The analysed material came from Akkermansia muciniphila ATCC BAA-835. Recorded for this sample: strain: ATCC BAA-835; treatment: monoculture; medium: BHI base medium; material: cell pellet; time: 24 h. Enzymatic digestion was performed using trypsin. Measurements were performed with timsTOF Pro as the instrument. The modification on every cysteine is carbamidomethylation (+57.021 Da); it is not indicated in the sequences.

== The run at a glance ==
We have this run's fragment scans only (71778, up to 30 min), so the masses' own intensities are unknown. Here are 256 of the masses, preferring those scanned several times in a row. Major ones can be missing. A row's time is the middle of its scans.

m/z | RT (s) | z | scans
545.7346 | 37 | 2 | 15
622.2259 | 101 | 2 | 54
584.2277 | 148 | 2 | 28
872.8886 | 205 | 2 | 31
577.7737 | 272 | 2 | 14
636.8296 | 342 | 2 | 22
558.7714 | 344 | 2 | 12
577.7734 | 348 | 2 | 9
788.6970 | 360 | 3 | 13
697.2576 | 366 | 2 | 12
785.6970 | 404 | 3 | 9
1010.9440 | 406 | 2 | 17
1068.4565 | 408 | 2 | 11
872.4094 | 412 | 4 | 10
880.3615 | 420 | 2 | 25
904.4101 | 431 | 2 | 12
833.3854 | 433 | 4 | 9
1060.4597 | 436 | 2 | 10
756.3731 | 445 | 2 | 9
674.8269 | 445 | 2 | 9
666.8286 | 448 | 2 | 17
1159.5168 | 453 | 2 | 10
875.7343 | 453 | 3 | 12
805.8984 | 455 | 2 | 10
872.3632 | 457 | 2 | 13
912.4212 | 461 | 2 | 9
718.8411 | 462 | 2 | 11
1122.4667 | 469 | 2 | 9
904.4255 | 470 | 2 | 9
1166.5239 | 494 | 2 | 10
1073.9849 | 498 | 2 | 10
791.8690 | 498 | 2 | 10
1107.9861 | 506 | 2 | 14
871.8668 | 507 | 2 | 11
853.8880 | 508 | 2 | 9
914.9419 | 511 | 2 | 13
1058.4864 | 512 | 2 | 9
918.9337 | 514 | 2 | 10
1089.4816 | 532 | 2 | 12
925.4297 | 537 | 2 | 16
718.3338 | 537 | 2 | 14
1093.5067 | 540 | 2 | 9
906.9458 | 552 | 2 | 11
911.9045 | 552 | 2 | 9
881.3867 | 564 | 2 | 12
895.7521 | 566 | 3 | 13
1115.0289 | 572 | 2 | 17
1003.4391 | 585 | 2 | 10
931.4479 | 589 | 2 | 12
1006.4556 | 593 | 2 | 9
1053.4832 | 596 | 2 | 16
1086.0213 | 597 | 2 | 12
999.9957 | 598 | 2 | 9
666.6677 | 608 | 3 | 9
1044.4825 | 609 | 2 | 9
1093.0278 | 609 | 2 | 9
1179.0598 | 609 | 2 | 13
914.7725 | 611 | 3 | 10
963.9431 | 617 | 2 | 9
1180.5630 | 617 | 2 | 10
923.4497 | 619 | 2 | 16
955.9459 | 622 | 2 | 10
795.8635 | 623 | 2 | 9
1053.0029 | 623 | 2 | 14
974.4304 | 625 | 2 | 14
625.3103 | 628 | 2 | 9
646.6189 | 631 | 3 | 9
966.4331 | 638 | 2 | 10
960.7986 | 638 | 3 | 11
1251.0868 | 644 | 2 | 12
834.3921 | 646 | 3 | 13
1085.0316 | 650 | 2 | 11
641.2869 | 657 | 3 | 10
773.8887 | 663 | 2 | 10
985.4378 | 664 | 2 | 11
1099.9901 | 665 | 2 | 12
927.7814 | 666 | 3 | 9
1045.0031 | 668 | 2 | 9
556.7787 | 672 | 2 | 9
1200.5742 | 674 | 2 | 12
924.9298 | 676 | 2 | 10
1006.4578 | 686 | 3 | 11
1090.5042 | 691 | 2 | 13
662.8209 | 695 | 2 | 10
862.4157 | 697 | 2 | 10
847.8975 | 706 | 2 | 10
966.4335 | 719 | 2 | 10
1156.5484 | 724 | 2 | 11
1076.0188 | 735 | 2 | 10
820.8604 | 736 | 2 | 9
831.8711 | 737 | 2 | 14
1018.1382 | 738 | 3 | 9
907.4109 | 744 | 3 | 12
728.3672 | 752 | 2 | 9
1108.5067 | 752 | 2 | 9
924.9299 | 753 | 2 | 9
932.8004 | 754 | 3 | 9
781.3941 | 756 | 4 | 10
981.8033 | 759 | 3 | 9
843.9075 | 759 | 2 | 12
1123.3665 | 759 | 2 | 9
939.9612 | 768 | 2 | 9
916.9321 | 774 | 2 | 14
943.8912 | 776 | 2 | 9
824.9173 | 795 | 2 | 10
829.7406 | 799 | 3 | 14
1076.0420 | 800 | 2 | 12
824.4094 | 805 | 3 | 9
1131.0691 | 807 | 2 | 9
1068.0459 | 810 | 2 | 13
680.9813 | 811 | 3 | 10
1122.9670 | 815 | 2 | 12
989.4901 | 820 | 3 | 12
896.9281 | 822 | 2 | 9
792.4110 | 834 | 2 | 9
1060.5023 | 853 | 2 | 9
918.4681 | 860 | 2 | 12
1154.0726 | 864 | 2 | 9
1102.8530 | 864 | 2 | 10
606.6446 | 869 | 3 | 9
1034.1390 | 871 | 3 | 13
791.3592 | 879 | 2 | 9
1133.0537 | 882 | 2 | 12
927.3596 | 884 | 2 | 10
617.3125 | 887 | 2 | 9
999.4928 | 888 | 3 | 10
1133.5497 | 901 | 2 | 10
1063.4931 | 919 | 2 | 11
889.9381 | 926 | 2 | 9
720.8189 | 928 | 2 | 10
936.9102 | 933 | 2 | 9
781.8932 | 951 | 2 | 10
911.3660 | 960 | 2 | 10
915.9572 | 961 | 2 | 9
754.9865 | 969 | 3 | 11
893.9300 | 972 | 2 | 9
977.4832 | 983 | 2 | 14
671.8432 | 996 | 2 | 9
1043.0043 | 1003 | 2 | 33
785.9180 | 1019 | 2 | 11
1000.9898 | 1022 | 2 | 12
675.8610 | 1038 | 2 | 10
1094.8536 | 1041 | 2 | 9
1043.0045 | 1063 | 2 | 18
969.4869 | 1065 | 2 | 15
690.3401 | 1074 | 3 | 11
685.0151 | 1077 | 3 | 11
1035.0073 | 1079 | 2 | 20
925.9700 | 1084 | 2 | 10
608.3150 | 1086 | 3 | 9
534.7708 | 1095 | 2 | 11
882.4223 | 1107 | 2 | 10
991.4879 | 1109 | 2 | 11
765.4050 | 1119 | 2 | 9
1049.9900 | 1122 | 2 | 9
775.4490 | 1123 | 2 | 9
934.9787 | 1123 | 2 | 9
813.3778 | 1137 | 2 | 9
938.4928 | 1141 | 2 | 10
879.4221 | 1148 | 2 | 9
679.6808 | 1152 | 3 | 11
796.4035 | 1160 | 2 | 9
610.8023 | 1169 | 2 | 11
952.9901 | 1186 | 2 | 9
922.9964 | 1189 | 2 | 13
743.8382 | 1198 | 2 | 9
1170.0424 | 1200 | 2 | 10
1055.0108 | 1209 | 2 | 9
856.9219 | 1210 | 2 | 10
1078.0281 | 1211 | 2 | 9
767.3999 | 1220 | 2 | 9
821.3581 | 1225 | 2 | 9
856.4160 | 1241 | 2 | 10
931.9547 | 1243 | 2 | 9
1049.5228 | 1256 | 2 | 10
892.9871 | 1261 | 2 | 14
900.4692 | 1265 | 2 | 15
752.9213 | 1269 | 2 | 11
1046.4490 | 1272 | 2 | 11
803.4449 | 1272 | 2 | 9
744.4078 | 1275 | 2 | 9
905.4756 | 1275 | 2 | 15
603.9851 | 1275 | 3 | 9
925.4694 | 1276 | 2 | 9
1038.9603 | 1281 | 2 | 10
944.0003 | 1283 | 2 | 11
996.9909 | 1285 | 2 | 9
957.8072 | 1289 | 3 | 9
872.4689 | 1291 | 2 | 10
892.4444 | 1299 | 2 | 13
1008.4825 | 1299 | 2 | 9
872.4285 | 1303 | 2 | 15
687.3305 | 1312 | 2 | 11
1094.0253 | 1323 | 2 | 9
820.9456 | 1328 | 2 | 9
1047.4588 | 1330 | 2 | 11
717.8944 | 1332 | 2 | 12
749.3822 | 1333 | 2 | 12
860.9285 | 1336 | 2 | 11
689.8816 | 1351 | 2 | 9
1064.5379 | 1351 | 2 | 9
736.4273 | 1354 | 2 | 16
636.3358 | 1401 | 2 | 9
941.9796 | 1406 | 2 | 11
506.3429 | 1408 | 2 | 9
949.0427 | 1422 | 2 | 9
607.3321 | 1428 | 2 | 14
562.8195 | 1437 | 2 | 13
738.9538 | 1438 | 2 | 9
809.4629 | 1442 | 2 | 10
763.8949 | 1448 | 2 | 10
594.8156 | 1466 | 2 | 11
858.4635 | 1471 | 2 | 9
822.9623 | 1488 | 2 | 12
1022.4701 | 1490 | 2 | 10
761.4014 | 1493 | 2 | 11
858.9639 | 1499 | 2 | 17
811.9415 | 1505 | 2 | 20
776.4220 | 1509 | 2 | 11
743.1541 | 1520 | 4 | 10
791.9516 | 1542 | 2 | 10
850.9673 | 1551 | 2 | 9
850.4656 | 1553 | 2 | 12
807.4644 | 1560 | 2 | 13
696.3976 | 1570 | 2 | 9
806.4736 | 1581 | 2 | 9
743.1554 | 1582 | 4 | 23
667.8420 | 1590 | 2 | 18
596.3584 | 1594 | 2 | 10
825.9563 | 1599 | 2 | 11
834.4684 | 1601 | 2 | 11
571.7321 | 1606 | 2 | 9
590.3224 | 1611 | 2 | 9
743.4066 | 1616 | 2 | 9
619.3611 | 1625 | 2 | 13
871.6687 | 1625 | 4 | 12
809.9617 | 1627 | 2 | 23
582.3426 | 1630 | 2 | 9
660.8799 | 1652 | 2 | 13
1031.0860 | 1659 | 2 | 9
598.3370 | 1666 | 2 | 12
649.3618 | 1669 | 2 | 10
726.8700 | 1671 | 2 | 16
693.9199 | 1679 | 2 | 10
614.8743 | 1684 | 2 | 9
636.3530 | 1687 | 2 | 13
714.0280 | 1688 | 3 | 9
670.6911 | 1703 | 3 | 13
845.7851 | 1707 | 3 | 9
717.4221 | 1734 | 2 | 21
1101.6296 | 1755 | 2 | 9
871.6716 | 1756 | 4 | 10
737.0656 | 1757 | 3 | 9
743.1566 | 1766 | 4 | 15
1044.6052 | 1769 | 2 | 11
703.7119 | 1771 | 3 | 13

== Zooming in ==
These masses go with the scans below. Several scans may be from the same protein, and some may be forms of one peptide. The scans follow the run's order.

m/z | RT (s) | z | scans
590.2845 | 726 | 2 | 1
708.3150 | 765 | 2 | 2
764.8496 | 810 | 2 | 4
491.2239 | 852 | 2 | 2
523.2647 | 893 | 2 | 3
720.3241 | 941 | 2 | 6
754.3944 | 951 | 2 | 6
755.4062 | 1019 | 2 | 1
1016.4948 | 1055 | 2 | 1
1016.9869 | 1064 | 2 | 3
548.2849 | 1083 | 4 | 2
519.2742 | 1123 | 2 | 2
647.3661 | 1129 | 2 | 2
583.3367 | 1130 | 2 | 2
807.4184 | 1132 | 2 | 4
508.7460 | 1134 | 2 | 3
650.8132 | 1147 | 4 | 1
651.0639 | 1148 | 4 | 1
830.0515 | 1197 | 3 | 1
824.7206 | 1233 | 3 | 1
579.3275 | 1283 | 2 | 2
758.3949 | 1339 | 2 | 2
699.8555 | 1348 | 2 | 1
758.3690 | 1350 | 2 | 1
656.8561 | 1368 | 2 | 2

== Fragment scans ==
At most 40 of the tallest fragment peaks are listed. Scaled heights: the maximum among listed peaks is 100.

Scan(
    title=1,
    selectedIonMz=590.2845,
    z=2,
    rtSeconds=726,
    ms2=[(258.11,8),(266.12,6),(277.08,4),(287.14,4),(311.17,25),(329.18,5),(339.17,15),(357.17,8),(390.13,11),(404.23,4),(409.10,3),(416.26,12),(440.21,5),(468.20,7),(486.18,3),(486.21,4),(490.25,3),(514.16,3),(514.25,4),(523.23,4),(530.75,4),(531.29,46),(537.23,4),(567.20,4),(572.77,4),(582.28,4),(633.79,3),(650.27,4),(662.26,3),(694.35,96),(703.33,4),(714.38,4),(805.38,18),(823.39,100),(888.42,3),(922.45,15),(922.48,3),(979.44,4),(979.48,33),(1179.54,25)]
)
Top candidate: EAGVEYDLQR
Match probability: 0.99
Not ruled out: none in contention
Fragment matches:
ion	m/z
y6	823.39
y5	694.35
y4	531.29
y8	979.48
y6-H2O	805.38
y7	922.45
b4-H2O	339.17
y3	416.26
b3	258.11
b4	357.17
b5-H2O	468.20
a4	329.18
b5	486.21
y8++	490.25

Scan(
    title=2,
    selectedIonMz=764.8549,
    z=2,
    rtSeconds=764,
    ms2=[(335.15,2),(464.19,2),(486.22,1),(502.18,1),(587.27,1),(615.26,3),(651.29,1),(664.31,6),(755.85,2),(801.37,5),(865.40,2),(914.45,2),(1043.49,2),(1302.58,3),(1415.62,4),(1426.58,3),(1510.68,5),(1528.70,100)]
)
Top candidate: INEEELHSLECR
Match probability: 0.99
Not ruled out: none in contention
Fragment matches:
ion	m/z
parent	1528.70
y5	664.31
y6	801.37
y11	1415.62
b5	615.26
parent-H2O++	755.85
y7	914.45
y3	464.19
y2	335.15
y8	1043.49
b7	865.40
NEEE internal	502.18
y10++	651.29
b4	486.22

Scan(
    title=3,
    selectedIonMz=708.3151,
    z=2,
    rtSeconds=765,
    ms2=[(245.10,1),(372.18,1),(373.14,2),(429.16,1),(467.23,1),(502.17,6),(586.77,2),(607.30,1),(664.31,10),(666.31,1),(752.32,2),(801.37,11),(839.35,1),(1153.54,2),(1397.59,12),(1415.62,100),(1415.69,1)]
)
Compared with scan 2, this peptide measures about 113.08 Da lighter. Shared peaks include that scan's y5 and y6. Moved by the same mass: scan 2's b4 to 373.14 (b3 here), b5 to 502.17 (b4 here), b7 to 752.32 (b6 here).
Top candidate: NEEELHSLECR
Match probability: 0.99
Not ruled out: none in contention
Fragment matches:
ion	m/z
parent	1415.62
y6	801.37
y5	664.31
b4	502.17
b3	373.14
b6	752.32
y9++	586.77
b7	839.35
ELHS internal	467.23

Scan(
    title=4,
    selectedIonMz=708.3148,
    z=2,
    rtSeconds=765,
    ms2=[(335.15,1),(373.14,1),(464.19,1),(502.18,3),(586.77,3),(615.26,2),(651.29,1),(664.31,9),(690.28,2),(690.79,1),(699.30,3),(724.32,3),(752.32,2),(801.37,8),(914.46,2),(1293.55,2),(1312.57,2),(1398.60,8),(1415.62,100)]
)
Same precursor as scan 3 and at about the same time. Shared peaks include that scan's b3, b4, b6, y5, y6 and y9++.
Top candidate: NEEELHSLECR
Match probability: 0.99
Not ruled out: none in contention
Fragment matches:
ion	m/z
parent	1415.62
y5	664.31
y6	801.37
parent-H2O++	699.30
y9++	586.77
b4	502.18
a6	724.32
b5	615.26
b6	752.32
y7	914.46
b3	373.14
y2	335.15
y10++	651.29
y3	464.19

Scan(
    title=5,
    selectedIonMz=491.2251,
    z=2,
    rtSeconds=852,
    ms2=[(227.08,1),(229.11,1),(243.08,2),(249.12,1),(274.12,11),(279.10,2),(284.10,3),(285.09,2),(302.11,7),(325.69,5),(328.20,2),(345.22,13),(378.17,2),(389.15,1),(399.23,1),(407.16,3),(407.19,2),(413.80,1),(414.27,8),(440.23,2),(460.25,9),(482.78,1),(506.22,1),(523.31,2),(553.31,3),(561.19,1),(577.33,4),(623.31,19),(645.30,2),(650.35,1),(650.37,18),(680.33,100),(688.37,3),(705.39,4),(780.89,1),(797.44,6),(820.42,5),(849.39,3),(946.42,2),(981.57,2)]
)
Top candidate: DWGYDVAR
Match probability: 0.99
Not ruled out: none in contention
Fragment matches:
ion	m/z
y6	680.33
y5	623.31
y3	345.22
a2	274.12
y4	460.25
b2	302.11
b2-H2O	284.10
y3-NH3	328.20
YD internal	279.10

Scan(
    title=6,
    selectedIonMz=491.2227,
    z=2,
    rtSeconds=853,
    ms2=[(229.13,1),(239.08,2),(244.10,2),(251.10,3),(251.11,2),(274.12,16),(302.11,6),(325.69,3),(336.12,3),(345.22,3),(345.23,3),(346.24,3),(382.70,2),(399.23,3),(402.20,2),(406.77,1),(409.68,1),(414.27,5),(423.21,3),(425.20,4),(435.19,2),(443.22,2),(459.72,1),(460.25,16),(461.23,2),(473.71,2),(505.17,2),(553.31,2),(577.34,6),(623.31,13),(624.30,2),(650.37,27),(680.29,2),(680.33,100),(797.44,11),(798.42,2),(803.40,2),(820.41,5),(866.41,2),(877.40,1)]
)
The same precursor as scan 5 and at about the same time. Shared peaks include scan 5's b2, y4, y5 and y6.
Top candidate: DWGYDVAR
Match probability: 0.99
Not ruled out: none in contention
Fragment matches:
ion	m/z
y6	680.33
y4	460.25
a2	274.12
y5	623.31
b2	302.11
y7-NH3++	425.20
GYD internal	336.12
y7	866.41
y4-NH3	443.22
y2-NH3	229.13

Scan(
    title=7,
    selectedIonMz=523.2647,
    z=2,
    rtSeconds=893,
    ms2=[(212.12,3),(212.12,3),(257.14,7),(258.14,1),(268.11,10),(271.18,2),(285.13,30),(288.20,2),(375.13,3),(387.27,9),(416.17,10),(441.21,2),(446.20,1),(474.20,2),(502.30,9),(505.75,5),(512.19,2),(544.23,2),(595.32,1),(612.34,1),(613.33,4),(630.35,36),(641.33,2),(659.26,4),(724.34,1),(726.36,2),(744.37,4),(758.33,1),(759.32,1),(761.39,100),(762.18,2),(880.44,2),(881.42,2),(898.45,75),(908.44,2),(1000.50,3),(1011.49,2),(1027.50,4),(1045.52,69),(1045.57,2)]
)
Top candidate: FHMQDVLR
Match probability: 0.99
Not ruled out: none in contention
Fragment matches:
ion	m/z
y6	761.39
y7	898.45
parent	1045.52
y5	630.35
b2	285.13
b3	416.17
y3	387.27
y4	502.30
a2	257.14
b5	659.26
y5-NH3	613.33
y6-NH3	744.37
MQD internal	375.13
MQDV internal	474.20
HMQD internal	512.19
y7-NH3	881.42
y2	288.20
y7-H2O	880.44
y2-NH3	271.18
b4	544.23
y7-NH3++	441.21
b6	758.33
y5-H2O	612.34

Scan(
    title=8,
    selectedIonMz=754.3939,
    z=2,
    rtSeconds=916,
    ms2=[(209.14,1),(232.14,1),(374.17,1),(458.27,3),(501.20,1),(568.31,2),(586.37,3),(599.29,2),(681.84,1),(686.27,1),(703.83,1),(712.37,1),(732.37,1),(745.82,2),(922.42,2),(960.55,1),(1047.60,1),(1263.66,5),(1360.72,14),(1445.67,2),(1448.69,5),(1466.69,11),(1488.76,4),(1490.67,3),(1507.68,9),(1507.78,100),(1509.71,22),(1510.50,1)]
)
Top candidate: FPESSGFGIKPVSR
Match probability: 0.90
Not ruled out: none in contention
Fragment matches:
ion	m/z
parent	1507.78
y13	1360.72
y12	1263.66
y4	458.27
y5	586.37
b9	922.42
y9	960.55
b3	374.17
y10	1047.60

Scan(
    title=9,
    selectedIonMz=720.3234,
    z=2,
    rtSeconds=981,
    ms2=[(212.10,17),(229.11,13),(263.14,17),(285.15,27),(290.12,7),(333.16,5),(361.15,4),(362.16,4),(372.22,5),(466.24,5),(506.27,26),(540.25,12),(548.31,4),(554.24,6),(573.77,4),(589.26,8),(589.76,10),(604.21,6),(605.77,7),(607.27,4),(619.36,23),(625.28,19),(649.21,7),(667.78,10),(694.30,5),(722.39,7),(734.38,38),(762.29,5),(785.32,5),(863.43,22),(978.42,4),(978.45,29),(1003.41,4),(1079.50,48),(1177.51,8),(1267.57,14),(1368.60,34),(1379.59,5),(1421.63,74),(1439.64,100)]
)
Top candidate: ATGMTDEDLSRPF
Match probability: 0.99
Not ruled out: none in contention
Fragment matches:
ion	m/z
parent	1439.64
y9	1079.50
y6	734.38
y12	1368.60
y8	978.45
y4	506.27
y5	619.36
y7	863.43
y11-H2O++	625.28
y2	263.14
b3-H2O	212.10
y11	1267.57
y9++	540.25
b11++ isotope	589.76
b11++	589.26
b11	1177.51
y10++	605.77
TGM internal	290.12
a4	333.16
b10-H2O	1003.41
b4	361.15

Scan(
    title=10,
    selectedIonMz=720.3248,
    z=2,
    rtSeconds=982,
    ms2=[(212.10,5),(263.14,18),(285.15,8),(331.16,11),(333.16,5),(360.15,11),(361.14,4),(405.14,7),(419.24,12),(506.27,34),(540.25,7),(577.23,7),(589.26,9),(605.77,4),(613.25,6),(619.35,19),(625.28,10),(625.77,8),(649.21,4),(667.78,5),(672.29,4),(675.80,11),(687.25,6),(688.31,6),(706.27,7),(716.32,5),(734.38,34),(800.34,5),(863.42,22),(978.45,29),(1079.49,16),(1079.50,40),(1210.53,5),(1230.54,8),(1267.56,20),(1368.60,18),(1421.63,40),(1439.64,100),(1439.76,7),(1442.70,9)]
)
The same precursor as scan 9 and at about the same time. The peaks in common include that scan's y6, y7, y8, y9, y9++, y10++, y11 and y12.
Top candidate: ATGMTDEDLSRPF
Match probability: 0.99
Not ruled out: none in contention
Fragment matches:
ion	m/z
parent	1439.64
y9	1079.50
y4	506.27
y6	734.38
y8	978.45
y7	863.42
y11	1267.56
y5	619.35
y12	1368.60
y2	263.14
y3	419.24
y12-H2O++	675.80
y11-H2O++	625.28
b11++	589.26
y11-NH3++	625.77
b7	706.27
GMTD internal	405.14
y9++	540.25
b6	577.23
y10	1210.53
b3-H2O	212.10
y10++	605.77

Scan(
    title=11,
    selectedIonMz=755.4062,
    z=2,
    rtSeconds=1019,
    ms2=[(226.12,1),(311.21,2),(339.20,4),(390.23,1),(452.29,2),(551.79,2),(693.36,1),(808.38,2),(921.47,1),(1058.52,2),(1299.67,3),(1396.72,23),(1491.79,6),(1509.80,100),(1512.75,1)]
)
Top candidate: IPGALHLDAMTVSGK
Match probability: 0.99
Not ruled out: none in contention
Fragment matches:
ion	m/z
parent	1509.80
y14	1396.72
b4	339.20
y13	1299.67
y10	1058.52
y8	808.38
b11-H2O++	551.79
b5	452.29
y4	390.23
PGA internal	226.12
y7	693.36
y9	921.47

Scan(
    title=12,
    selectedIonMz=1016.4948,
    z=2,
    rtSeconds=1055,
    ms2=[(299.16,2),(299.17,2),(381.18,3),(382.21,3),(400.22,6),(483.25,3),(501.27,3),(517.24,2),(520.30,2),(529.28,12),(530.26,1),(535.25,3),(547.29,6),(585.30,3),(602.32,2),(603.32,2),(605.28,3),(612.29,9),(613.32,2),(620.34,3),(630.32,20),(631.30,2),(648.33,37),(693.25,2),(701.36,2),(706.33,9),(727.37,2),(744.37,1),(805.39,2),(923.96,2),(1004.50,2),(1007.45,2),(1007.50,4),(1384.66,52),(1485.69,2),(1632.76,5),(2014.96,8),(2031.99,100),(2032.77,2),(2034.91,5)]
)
Top candidate: ANLTFTPPADGAAVTMQNGR
Match probability: 0.90
Not ruled out: none in contention
Fragment matches:
ion	m/z
parent	2031.99
y14	1384.66
b6	648.33
b6-H2O	630.32
b5-H2O	529.28
y6	706.33
b4	400.22
b5	547.29
y16	1632.76
parent-H2O++	1007.50
b4-H2O	382.21
a6	620.34
y5	605.28
PPAD internal	381.18
b7-H2O	727.37
y15	1485.69
b6-NH3	631.30
y10	1004.50
b3	299.17
y18++	923.96
y7	805.39
b5-NH3	530.26

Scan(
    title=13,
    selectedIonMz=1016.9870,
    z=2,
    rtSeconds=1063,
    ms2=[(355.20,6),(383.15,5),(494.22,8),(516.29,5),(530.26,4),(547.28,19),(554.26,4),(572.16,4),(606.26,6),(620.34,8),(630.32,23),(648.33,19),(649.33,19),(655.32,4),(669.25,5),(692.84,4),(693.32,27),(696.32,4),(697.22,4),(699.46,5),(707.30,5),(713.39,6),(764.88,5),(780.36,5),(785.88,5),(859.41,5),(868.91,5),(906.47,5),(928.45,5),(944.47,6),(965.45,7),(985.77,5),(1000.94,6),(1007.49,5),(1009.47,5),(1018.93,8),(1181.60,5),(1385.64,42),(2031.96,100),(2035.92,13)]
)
Compared with scan 12, the neutral mass is about 0.98 Da heavier. Recurring here: that scan's b5 and b6. Moved by the same mass: that scan's y5 to 606.26, y6 to 707.30, y14 to 1385.64.
Top candidate: ANLTFTPPADGAAVTMQN[Deamidated]GR
Match probability: 0.60
Not ruled out: other, probability 0.40
Fragment matches:
ion	m/z
y14	1385.64
y14++	693.32
b6-H2O	630.32
b5	547.28
b6	648.33
a6	620.34
y5	606.26
y6	707.30
y8-H2O	859.41
b5-NH3	530.26

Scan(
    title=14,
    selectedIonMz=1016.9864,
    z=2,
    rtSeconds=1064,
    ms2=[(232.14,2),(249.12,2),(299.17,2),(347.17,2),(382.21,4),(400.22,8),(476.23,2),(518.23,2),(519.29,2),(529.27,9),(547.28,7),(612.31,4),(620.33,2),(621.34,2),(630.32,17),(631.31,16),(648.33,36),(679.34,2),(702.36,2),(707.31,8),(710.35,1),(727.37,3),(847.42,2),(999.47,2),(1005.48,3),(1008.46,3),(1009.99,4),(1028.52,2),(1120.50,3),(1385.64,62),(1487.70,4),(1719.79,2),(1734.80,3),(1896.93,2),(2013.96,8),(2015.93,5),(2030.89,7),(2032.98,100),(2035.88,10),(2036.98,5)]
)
Against scan 12, this peptide measures about 0.98 Da heavier. Shared peaks include scan 12's b3, b4, b5 and b6. Moved by the same mass: that scan's y6 to 707.31, y10 to 1005.48, y14 to 1385.64.
Top candidate: ANLTFTPPADGAAVTMQN[Deamidated]GR
Match probability: 0.90
Not ruled out: none in contention
Fragment matches:
ion	m/z
parent	2032.98
y14	1385.64
b6	648.33
b6-H2O	630.32
b6-NH3	631.31
b5-H2O	529.27
y6	707.31
b4	400.22
b5	547.28
b4-H2O	382.21
b7-H2O	727.37
parent-NH3++	1008.46
y17	1734.80
y11	1120.50
y10	1005.48
TF internal	249.12
y3	347.17
b10	1028.52
y2	232.14
b3	299.17
a5	519.29

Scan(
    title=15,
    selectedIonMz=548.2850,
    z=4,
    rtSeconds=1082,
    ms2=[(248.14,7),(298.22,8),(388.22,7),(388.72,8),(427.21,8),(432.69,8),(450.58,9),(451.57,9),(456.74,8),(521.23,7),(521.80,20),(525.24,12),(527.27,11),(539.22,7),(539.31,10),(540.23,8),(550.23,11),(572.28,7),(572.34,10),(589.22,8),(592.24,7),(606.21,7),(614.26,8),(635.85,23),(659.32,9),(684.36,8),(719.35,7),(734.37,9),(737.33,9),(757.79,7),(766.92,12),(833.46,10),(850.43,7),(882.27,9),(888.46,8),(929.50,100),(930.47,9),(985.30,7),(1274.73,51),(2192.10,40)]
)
Top candidate: IAICNSFNEVIPGHVHLNR
Match probability: 0.90
Not ruled out: none in contention
Fragment matches:
ion	m/z
y8	929.50
y11++	635.85
y9++	521.80
y4	539.31
b6	659.32
y12-NH3++	684.36
y8-NH3++	456.74
y6++	388.22
b5	572.28

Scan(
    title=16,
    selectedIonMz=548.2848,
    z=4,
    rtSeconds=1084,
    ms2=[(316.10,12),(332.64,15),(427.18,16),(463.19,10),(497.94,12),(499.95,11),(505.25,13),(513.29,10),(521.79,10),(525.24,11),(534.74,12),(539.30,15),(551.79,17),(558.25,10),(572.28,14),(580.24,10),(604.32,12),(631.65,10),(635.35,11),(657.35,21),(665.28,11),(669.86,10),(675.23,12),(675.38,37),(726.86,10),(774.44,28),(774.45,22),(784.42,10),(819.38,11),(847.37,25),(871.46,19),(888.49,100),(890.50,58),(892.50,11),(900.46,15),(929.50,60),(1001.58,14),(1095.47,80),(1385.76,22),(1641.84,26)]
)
The same precursor as scan 15 and at about the same time. The peaks in common include scan 15's b5, y4, y8 and y9++.
Top candidate: IAICNSFNEVIPGHVHLNR
Match probability: 0.90
Not ruled out: none in contention
Fragment matches:
ion	m/z
y8	929.50
y4	539.30
b5	572.28
y9++	521.79
y16+++	631.65

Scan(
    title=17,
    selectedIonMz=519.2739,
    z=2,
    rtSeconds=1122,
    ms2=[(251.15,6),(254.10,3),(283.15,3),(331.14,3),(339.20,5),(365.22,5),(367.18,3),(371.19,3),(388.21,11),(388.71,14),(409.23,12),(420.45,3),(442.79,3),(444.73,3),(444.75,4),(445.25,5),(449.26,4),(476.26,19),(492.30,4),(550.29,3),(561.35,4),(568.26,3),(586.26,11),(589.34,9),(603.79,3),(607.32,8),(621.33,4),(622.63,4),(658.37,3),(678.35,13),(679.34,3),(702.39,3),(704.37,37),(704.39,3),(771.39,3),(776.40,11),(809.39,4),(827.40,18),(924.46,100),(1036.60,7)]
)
Relative to scan 11, this peptide measures about 472.26 Da lighter. Recurring here: scan 11's b4. Moved by the same mass: that scan's y10 to 586.26 (y5 here), y13 to 827.40 (y8 here), y14 to 924.46 (y9 here).
Top candidate: IPGALHLDAM
Match probability: 0.99
Not ruled out: none in contention
Fragment matches:
ion	m/z
y9	924.46
PGALH internal	476.26
y8	827.40
b8++	409.23
y5	586.26
b6	589.34
LH internal	251.15
b4	339.20
y8-H2O	809.39
a6	561.35
b9++	444.75
y5-H2O	568.26

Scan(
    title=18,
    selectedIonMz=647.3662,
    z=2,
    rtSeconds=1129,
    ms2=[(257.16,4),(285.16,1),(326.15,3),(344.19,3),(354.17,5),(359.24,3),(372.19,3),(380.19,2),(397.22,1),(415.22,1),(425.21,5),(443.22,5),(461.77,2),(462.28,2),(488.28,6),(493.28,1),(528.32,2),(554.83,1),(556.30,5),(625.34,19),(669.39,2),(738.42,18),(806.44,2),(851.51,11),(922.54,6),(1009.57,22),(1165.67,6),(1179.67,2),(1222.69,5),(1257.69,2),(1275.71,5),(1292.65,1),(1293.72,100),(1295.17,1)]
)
Top candidate: AGGVSAIIHEIAR
Match probability: 0.99
Not ruled out: none in contention
Fragment matches:
ion	m/z
parent	1293.72
y9	1009.57
y5	625.34
y6	738.42
y7	851.51
y8	922.54
y4	488.28
y11	1165.67
b5-H2O	354.17
b6	443.22
y12	1222.69
b6-H2O	425.21
b7	556.30
a4	257.16
b5	372.19
a5	344.19
y3	359.24
b8	669.39
a7	528.32
b9	806.44
y8++	461.77
IHE internal	380.19
y10++	554.83
b4	285.16
IIHE internal	493.28

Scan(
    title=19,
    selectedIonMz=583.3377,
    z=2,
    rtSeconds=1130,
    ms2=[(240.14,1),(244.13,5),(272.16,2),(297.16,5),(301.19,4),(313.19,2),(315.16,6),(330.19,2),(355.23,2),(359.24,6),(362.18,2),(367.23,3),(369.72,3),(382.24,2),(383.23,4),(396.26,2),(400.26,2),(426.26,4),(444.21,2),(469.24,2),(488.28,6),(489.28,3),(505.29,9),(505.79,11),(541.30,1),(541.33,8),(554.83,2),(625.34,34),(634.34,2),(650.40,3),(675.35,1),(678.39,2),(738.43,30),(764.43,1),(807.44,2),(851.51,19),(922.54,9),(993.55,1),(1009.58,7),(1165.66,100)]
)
Relative to scan 18, this peptide measures about 128.06 Da lighter. Shared peaks include that scan's y3, y4, y5, y6, y7, y8, y9 and y10++. Shifted by that mass: that scan's b5 to 244.13 (b3 here), b6 to 315.16 (b4 here), b8 to 541.33 (b6 here), b9 to 678.39 (b7 here).
Top candidate: GVSAIIHEIAR
Match probability: 0.99
Not ruled out: none in contention
Fragment matches:
ion	m/z
parent	1165.66
y5	625.34
y6	738.43
y7	851.51
y9++ isotope	505.79
y8	922.54
y9++	505.29
b6	541.33
y9	1009.58
y4	488.28
b4	315.16
y3	359.24
b3	244.13
b4-H2O	297.16
y7++	426.26
a7	650.40
y6++	369.72
SAI internal	272.16
b7	678.39
b8	807.44
y10++	554.83

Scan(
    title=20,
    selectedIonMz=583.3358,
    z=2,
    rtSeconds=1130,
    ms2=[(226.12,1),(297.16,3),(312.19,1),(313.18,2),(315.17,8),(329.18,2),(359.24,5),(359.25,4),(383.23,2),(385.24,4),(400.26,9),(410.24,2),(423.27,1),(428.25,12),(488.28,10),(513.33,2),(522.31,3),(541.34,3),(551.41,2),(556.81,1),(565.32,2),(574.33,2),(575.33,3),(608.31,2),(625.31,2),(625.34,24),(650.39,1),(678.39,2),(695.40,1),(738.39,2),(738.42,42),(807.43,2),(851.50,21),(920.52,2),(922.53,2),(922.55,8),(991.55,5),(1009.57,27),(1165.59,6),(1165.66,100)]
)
Same precursor as scan 19 and at about the same time. The peaks in common include scan 19's b8, y3, y4, y5, y6, y7, y8 and y9.
Top candidate: GVSAIIHEIAR
Match probability: 0.99
Not ruled out: none in contention
Fragment matches:
ion	m/z
parent	1165.66
y6	738.42
y9	1009.57
y5	625.34
y7	851.50
b5	428.25
y4	488.28
a5	400.26
b4	315.17
y8	922.55
b10	991.55
y3	359.24
SAII internal	385.24
b4-H2O	297.16
b6	541.34
a6	513.33
b5-H2O	410.24
y5++	313.18
parent-H2O++	574.33
b9	920.52
y5-NH3	608.31
b7	678.39
b8	807.43
a7	650.39

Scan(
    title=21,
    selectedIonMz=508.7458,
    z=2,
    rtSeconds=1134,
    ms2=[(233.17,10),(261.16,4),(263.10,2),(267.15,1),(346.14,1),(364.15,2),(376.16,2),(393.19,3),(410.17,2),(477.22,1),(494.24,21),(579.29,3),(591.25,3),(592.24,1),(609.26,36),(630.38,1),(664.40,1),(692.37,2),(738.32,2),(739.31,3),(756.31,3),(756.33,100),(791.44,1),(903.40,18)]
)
Top candidate: LFFDTMSR
Match probability: 0.99
Not ruled out: none in contention
Fragment matches:
ion	m/z
y6	756.33
y5	609.26
y4	494.24
y7	903.40
a2	233.17
b2	261.16
y5-H2O	591.25
y3	393.19
y6-NH3	739.31
y6-H2O	738.32
FD internal	263.10
FDT internal	364.15
y3-NH3	376.16
FFD internal	410.17
y5-NH3	592.24
FDT-H2O internal	346.14
y4-NH3	477.22

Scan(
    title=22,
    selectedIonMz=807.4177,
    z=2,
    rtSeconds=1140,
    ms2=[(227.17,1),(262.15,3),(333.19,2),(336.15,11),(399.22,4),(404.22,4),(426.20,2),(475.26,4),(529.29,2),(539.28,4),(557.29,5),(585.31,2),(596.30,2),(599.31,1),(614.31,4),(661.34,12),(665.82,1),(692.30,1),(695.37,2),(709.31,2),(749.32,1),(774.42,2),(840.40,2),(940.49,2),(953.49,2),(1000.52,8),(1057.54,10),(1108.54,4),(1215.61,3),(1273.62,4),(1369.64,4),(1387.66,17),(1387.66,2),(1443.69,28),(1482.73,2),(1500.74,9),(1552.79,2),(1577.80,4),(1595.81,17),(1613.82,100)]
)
Top candidate: IIGDGTGPEIWAAASR
Match probability: 0.99
Not ruled out: none in contention
Fragment matches:
ion	m/z
parent	1613.82
y6	661.34
y10	1057.54
y15	1500.74
y9	1000.52
b6	557.29
y5	475.26
b4	399.22
y14-H2O	1369.64
y4	404.22
b7	614.31
b6-H2O	539.28
y12	1215.61
y2	262.15
y3	333.19
b10	953.49
a6	529.29
b7-H2O	596.30
y7	774.42
y15-H2O	1482.73
b9	840.40
y14	1387.66
y13++	665.82
b2	227.17
y12-H2O++	599.31

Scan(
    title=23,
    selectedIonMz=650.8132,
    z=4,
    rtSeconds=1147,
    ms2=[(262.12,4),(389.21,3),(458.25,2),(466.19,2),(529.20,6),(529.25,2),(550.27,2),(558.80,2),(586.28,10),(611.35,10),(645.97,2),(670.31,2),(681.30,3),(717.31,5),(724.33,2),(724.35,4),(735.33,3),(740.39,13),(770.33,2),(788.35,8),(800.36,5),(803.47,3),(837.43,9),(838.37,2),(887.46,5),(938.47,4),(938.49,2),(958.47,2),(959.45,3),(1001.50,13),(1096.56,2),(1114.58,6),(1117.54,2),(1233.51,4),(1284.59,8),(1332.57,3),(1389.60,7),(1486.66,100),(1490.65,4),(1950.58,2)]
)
Top candidate: KAGGTPVEFNLPGVCDGIAMGHGGMK
Match probability: 0.99
Not ruled out: none in contention
Fragment matches:
ion	m/z
y15	1486.66
b10	1001.50
b8	740.39
b7	611.35
y6	586.28
y8	788.35
y14	1389.60
PGVCD internal	529.20
b11	1114.58
b9	887.46
y16++	800.36
y7	717.31
FN internal	262.12
y12	1233.51
y13	1332.57
y15-NH3++	735.33
b11-H2O	1096.56
y5	529.25
y10	958.47

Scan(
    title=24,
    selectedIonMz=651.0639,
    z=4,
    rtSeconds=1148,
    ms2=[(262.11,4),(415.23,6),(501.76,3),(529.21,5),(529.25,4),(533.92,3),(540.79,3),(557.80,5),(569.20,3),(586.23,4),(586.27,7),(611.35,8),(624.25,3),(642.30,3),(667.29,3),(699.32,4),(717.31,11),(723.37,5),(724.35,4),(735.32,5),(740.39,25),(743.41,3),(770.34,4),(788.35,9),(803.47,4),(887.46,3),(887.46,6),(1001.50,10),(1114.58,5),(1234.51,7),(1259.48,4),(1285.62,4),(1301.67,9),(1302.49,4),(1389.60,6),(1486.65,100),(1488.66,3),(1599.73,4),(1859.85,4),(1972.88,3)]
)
Top candidate: KAGGTPVEFNLPGVCDGIAMGHGGMK picked at isotope +1
Match probability: 0.90
Not ruled out: none in contention
Fragment matches:
ion	m/z
y15	1486.65
b8	740.39
y7	717.31
b10	1001.50
y8	788.35
b7	611.35
y6	586.27
y14	1389.60
b5	415.23
b9	887.46
y15-NH3++	735.32
b11++	557.80
b11	1114.58
PGVCD internal	529.21
b8-NH3	723.37
y16	1599.73
y5	529.25
PGVCDG internal	586.23
y16+++	533.92
y19-NH3	1972.88

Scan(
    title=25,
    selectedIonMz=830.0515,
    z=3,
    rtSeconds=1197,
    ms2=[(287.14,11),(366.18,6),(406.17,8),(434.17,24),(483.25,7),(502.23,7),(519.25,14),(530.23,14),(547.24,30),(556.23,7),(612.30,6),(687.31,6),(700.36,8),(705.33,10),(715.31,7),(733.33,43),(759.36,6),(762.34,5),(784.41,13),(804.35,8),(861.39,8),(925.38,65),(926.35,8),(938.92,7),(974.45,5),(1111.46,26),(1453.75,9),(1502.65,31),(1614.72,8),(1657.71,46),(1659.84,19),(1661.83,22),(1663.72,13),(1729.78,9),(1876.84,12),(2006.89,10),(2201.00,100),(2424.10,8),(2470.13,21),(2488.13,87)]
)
Top candidate: AGGTPVEFNLPGVCDGIAM[Oxidation]GHGGMK
Match probability: 0.65
Not ruled out: AGGTPVEFNLPGVCDGIAMGHGGM[Oxidation]K, probability 0.20
Same sequence; the site is what is uncertain.
Fragment matches, taking the likeliest candidate:
ion	m/z
parent	2488.13
y15	1502.65
y18	1876.84
b4	287.14
y17	1729.78
y8	804.35
y18++	938.92
b6	483.25
b8	759.36
b5-H2O	366.18
b7	612.30
y10	974.45
Probably mixed in: DGNFIWPGYGDNM[Oxidation]R [z=2] - b4 434.17, b5 547.24, b6 733.33, y8 925.38, y9 1111.46

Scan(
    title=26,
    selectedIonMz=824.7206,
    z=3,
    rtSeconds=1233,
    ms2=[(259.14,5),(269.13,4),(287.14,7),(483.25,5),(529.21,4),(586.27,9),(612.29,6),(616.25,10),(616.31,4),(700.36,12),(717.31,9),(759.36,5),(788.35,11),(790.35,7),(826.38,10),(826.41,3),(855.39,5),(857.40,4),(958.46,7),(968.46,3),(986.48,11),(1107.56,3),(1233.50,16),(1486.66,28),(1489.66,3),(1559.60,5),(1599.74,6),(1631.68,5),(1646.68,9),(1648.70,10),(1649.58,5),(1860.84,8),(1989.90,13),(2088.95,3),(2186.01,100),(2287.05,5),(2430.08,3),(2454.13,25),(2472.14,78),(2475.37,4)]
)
Compared with scan 23, this peptide measures about 128.08 Da lighter. Recurring here: scan 23's y6, y7, y8, y10, y12 and y15. Moved by the same mass: that scan's b7 to 483.25 (b6 here), b8 to 612.29 (b7 here), b11 to 986.48 (b10 here).
Top candidate: AGGTPVEFNLPGVCDGIAMGHGGMK
Match probability: 0.99
Not ruled out: none in contention
Fragment matches:
ion	m/z
y21	2186.01
parent	2472.14
y15	1486.66
y12	1233.50
y19	1989.90
PVEFNL internal	700.36
y8	788.35
b10	986.48
y6	586.27
y7	717.31
y18	1860.84
y10	958.46
b4	287.14
b7	612.29
y16	1599.74
b9-H2O	855.39
a4	259.14
b8	759.36
y22	2287.05
b6	483.25
PGVCD internal	529.21
b4-H2O	269.13
y17++	857.40
y20	2088.95

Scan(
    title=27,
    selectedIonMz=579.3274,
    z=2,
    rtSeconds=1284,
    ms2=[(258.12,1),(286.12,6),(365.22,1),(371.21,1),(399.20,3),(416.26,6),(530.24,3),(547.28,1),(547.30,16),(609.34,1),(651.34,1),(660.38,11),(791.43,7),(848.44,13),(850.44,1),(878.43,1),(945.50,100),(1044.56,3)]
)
Top candidate: IVPGMIMGALR
Match probability: 0.99
Not ruled out: none in contention
Fragment matches:
ion	m/z
y9	945.50
y5	547.30
y8	848.44
y6	660.38
y7	791.43
y4	416.26
PGMI internal	399.20
PGMIM internal	530.24
y10	1044.56

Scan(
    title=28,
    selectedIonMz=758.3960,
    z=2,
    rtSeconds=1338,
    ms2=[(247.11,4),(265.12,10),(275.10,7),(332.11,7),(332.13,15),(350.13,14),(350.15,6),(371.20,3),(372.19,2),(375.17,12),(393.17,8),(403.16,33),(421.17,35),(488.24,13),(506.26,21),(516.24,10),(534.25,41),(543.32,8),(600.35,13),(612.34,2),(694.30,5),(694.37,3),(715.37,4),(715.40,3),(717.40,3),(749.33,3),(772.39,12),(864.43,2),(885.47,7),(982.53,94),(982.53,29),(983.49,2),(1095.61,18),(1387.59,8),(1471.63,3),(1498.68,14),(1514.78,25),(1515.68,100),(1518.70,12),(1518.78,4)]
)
Top candidate: EYGALPIGDGPWLK
Match probability: 0.99
Not ruled out: none in contention
Fragment matches:
ion	m/z
b5	534.25
b4	421.17
b4-H2O	403.16
y9	982.53
a5	506.26
y10	1095.61
b3-H2O	332.13
b3	350.13
y5	600.35
y7	772.39
b5-H2O	516.24
a2	265.12
y4	543.32
a4	393.17
b2-H2O	275.10
y8	885.47
y6	715.37
y12++	612.34

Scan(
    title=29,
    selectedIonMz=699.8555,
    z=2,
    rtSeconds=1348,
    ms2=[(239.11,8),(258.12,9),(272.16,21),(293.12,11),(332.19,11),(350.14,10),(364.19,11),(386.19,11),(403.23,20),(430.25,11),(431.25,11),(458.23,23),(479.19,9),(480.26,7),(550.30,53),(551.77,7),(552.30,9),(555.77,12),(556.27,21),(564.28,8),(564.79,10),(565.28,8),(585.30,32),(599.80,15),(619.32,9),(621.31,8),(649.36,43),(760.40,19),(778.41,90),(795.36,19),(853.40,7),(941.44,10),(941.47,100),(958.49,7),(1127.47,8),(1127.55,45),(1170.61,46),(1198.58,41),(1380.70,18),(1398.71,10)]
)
Top candidate: SIAWYEVFAGQK
Match probability: 0.99
Not ruled out: none in contention
Fragment matches:
ion	m/z
y8	941.47
y7	778.41
y5	550.30
y9	1127.55
y6	649.36
y10	1198.58
b4	458.23
b3	272.16
y4	403.23
y7-H2O	760.40
y10++	599.80
y9-NH3++	555.77
a4	430.25
y3	332.19
y9++ isotope	564.79
WYE internal	479.19
b5	621.31
y9++	564.28

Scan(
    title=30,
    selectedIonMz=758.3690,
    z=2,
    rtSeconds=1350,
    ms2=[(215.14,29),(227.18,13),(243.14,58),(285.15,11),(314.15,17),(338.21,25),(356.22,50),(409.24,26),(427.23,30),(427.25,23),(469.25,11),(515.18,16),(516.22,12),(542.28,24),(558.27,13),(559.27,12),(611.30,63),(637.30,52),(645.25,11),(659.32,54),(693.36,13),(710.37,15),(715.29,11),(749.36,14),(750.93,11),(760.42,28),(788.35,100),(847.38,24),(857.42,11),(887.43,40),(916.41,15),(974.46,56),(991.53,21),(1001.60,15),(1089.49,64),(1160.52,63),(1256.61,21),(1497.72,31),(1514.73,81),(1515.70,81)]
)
Top candidate: ELIADSVETMLSAH
Match probability: 0.99
Not ruled out: none in contention
Fragment matches:
ion	m/z
y7	788.35
y10	1089.49
y11	1160.52
b6-H2O	611.30
b2	243.14
y9	974.46
y6	659.32
y12++	637.30
b3	356.22
y8	887.43
y4	427.23
a2	215.14
b4-H2O	409.24
b3-H2O	338.21
b5	542.28
b4	427.25
y3	314.15
b7-H2O	710.37
parent-H2O++	749.36
LI internal	227.18
y5	558.27
b8	857.42

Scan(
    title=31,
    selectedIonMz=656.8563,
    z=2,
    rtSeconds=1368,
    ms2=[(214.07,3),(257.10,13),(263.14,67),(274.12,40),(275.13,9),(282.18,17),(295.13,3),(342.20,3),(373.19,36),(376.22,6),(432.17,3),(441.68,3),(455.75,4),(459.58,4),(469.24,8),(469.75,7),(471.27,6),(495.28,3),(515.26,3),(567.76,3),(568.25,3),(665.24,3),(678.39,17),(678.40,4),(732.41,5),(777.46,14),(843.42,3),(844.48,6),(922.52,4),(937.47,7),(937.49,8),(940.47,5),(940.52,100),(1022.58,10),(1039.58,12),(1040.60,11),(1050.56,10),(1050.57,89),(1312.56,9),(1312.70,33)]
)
Top candidate: LCVPDRPVIPF
Match probability: 0.70
Not ruled out: other, probability 0.30
Fragment matches:
ion	m/z
y8	940.52
b9	1050.57
y2	263.14
b2	274.12
b3	373.19
parent	1312.70
PDRPVI internal	678.39
y9	1039.58
a9	1022.58
b8++	469.24
b8	937.49
y3	376.22
y8-H2O	922.52

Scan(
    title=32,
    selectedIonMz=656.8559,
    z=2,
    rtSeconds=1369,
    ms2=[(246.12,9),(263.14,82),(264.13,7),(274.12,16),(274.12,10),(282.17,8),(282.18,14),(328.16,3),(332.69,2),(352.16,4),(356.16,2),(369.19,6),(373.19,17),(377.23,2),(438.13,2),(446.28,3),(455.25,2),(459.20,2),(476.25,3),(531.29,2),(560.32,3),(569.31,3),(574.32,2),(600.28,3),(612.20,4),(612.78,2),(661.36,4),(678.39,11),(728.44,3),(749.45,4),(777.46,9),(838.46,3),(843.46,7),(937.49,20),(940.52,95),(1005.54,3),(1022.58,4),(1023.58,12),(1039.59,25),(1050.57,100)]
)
Top candidate: LCVPDRPVIPF
Match probability: 0.99
Not ruled out: none in contention
Fragment matches:
ion	m/z
b9	1050.57
y8	940.52
y2	263.14
y9	1039.59
b8	937.49
b3	373.19
PDRPVI internal	678.39
b2	274.12
a2	246.12
y7	843.46
PDR internal	369.19
y9-NH3	1022.58
y6	728.44
b10++	574.32

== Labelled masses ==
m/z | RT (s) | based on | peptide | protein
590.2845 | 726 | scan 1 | EAGVEYDLQR | ilvD
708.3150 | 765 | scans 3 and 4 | NEEELHSLECR | ilvD
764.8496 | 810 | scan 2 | INEEELHSLECR | ilvD
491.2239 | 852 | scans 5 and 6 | DWGYDVAR | Isocitrate dehydrogenase [NADP] (B2UN83)
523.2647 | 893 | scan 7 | FHMQDVLR | ilvD
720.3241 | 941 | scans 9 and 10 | ATGMTDEDLSRPF | ilvD
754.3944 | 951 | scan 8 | FPESSGFGIKPVSR | Isocitrate dehydrogenase [NADP] (B2UN83)
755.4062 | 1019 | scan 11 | IPGALHLDAMTVSGK | ilvD
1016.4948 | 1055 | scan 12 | ANLTFTPPADGAAVTMQNGR | Isocitrate dehydrogenase [NADP] (B2UN83)
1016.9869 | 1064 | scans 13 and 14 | ANLTFTPPADGAAVTMQN[Deamidated]GR | Isocitrate dehydrogenase [NADP] (B2UN83)
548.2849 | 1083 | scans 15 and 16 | IAICNSFNEVIPGHVHLNR | ilvD
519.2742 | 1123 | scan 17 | IPGALHLDAM | ilvD
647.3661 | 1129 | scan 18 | AGGVSAIIHEIAR | ilvD
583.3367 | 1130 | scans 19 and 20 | GVSAIIHEIAR | ilvD
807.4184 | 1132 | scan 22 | IIGDGTGPEIWAAASR | Isocitrate dehydrogenase [NADP] (B2UN83)
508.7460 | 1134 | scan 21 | LFFDTMSR | Isocitrate dehydrogenase [NADP] (B2UN83)
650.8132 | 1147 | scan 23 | KAGGTPVEFNLPGVCDGIAMGHGGMK | ilvD
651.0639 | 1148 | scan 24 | KAGGTPVEFNLPGVCDGIAMGHGGMK picked at isotope +1 | ilvD
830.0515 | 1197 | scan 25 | AGGTPVEFNLPGVCDGIAM[Oxidation]GHGGMK (site uncertain) | ilvD
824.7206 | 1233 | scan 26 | AGGTPVEFNLPGVCDGIAMGHGGMK | ilvD
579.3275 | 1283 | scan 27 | IVPGMIMGALR | ilvD
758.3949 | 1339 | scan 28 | EYGALPIGDGPWLK | Isocitrate dehydrogenase [NADP] (B2UN83)
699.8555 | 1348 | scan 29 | SIAWYEVFAGQK | Isocitrate dehydrogenase [NADP] (B2UN83)
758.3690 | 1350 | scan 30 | ELIADSVETMLSAH | ilvD
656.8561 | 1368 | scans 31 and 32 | LCVPDRPVIPF | Isocitrate dehydrogenase [NADP] (B2UN83)

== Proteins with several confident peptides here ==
- Scans 1, 2, 3, 4, 7, 9, 10, 11, 15, 16, 17, 18, 19, 20, 23, 24, 25, 26, 27 and 30: 14 peptides of Dihydroxy-acid dehydratase (ilvD, B2UR52). These scans cover residues 21-52, 63-88, 95-108, 122-132, 173-184, 282-291 and 311-346 of its 558 residues.
- Scans 5, 6, 8, 12, 14, 21, 22, 28, 29 and 32: 8 peptides of Isocitrate dehydrogenase [NADP] (Amuc_1880, B2UN83). These scans cover residues 2-48, 63-74, 173-180, 191-204, 244-251 and 253-266 of its 415 residues. Scans 13 and 31 may belong here too.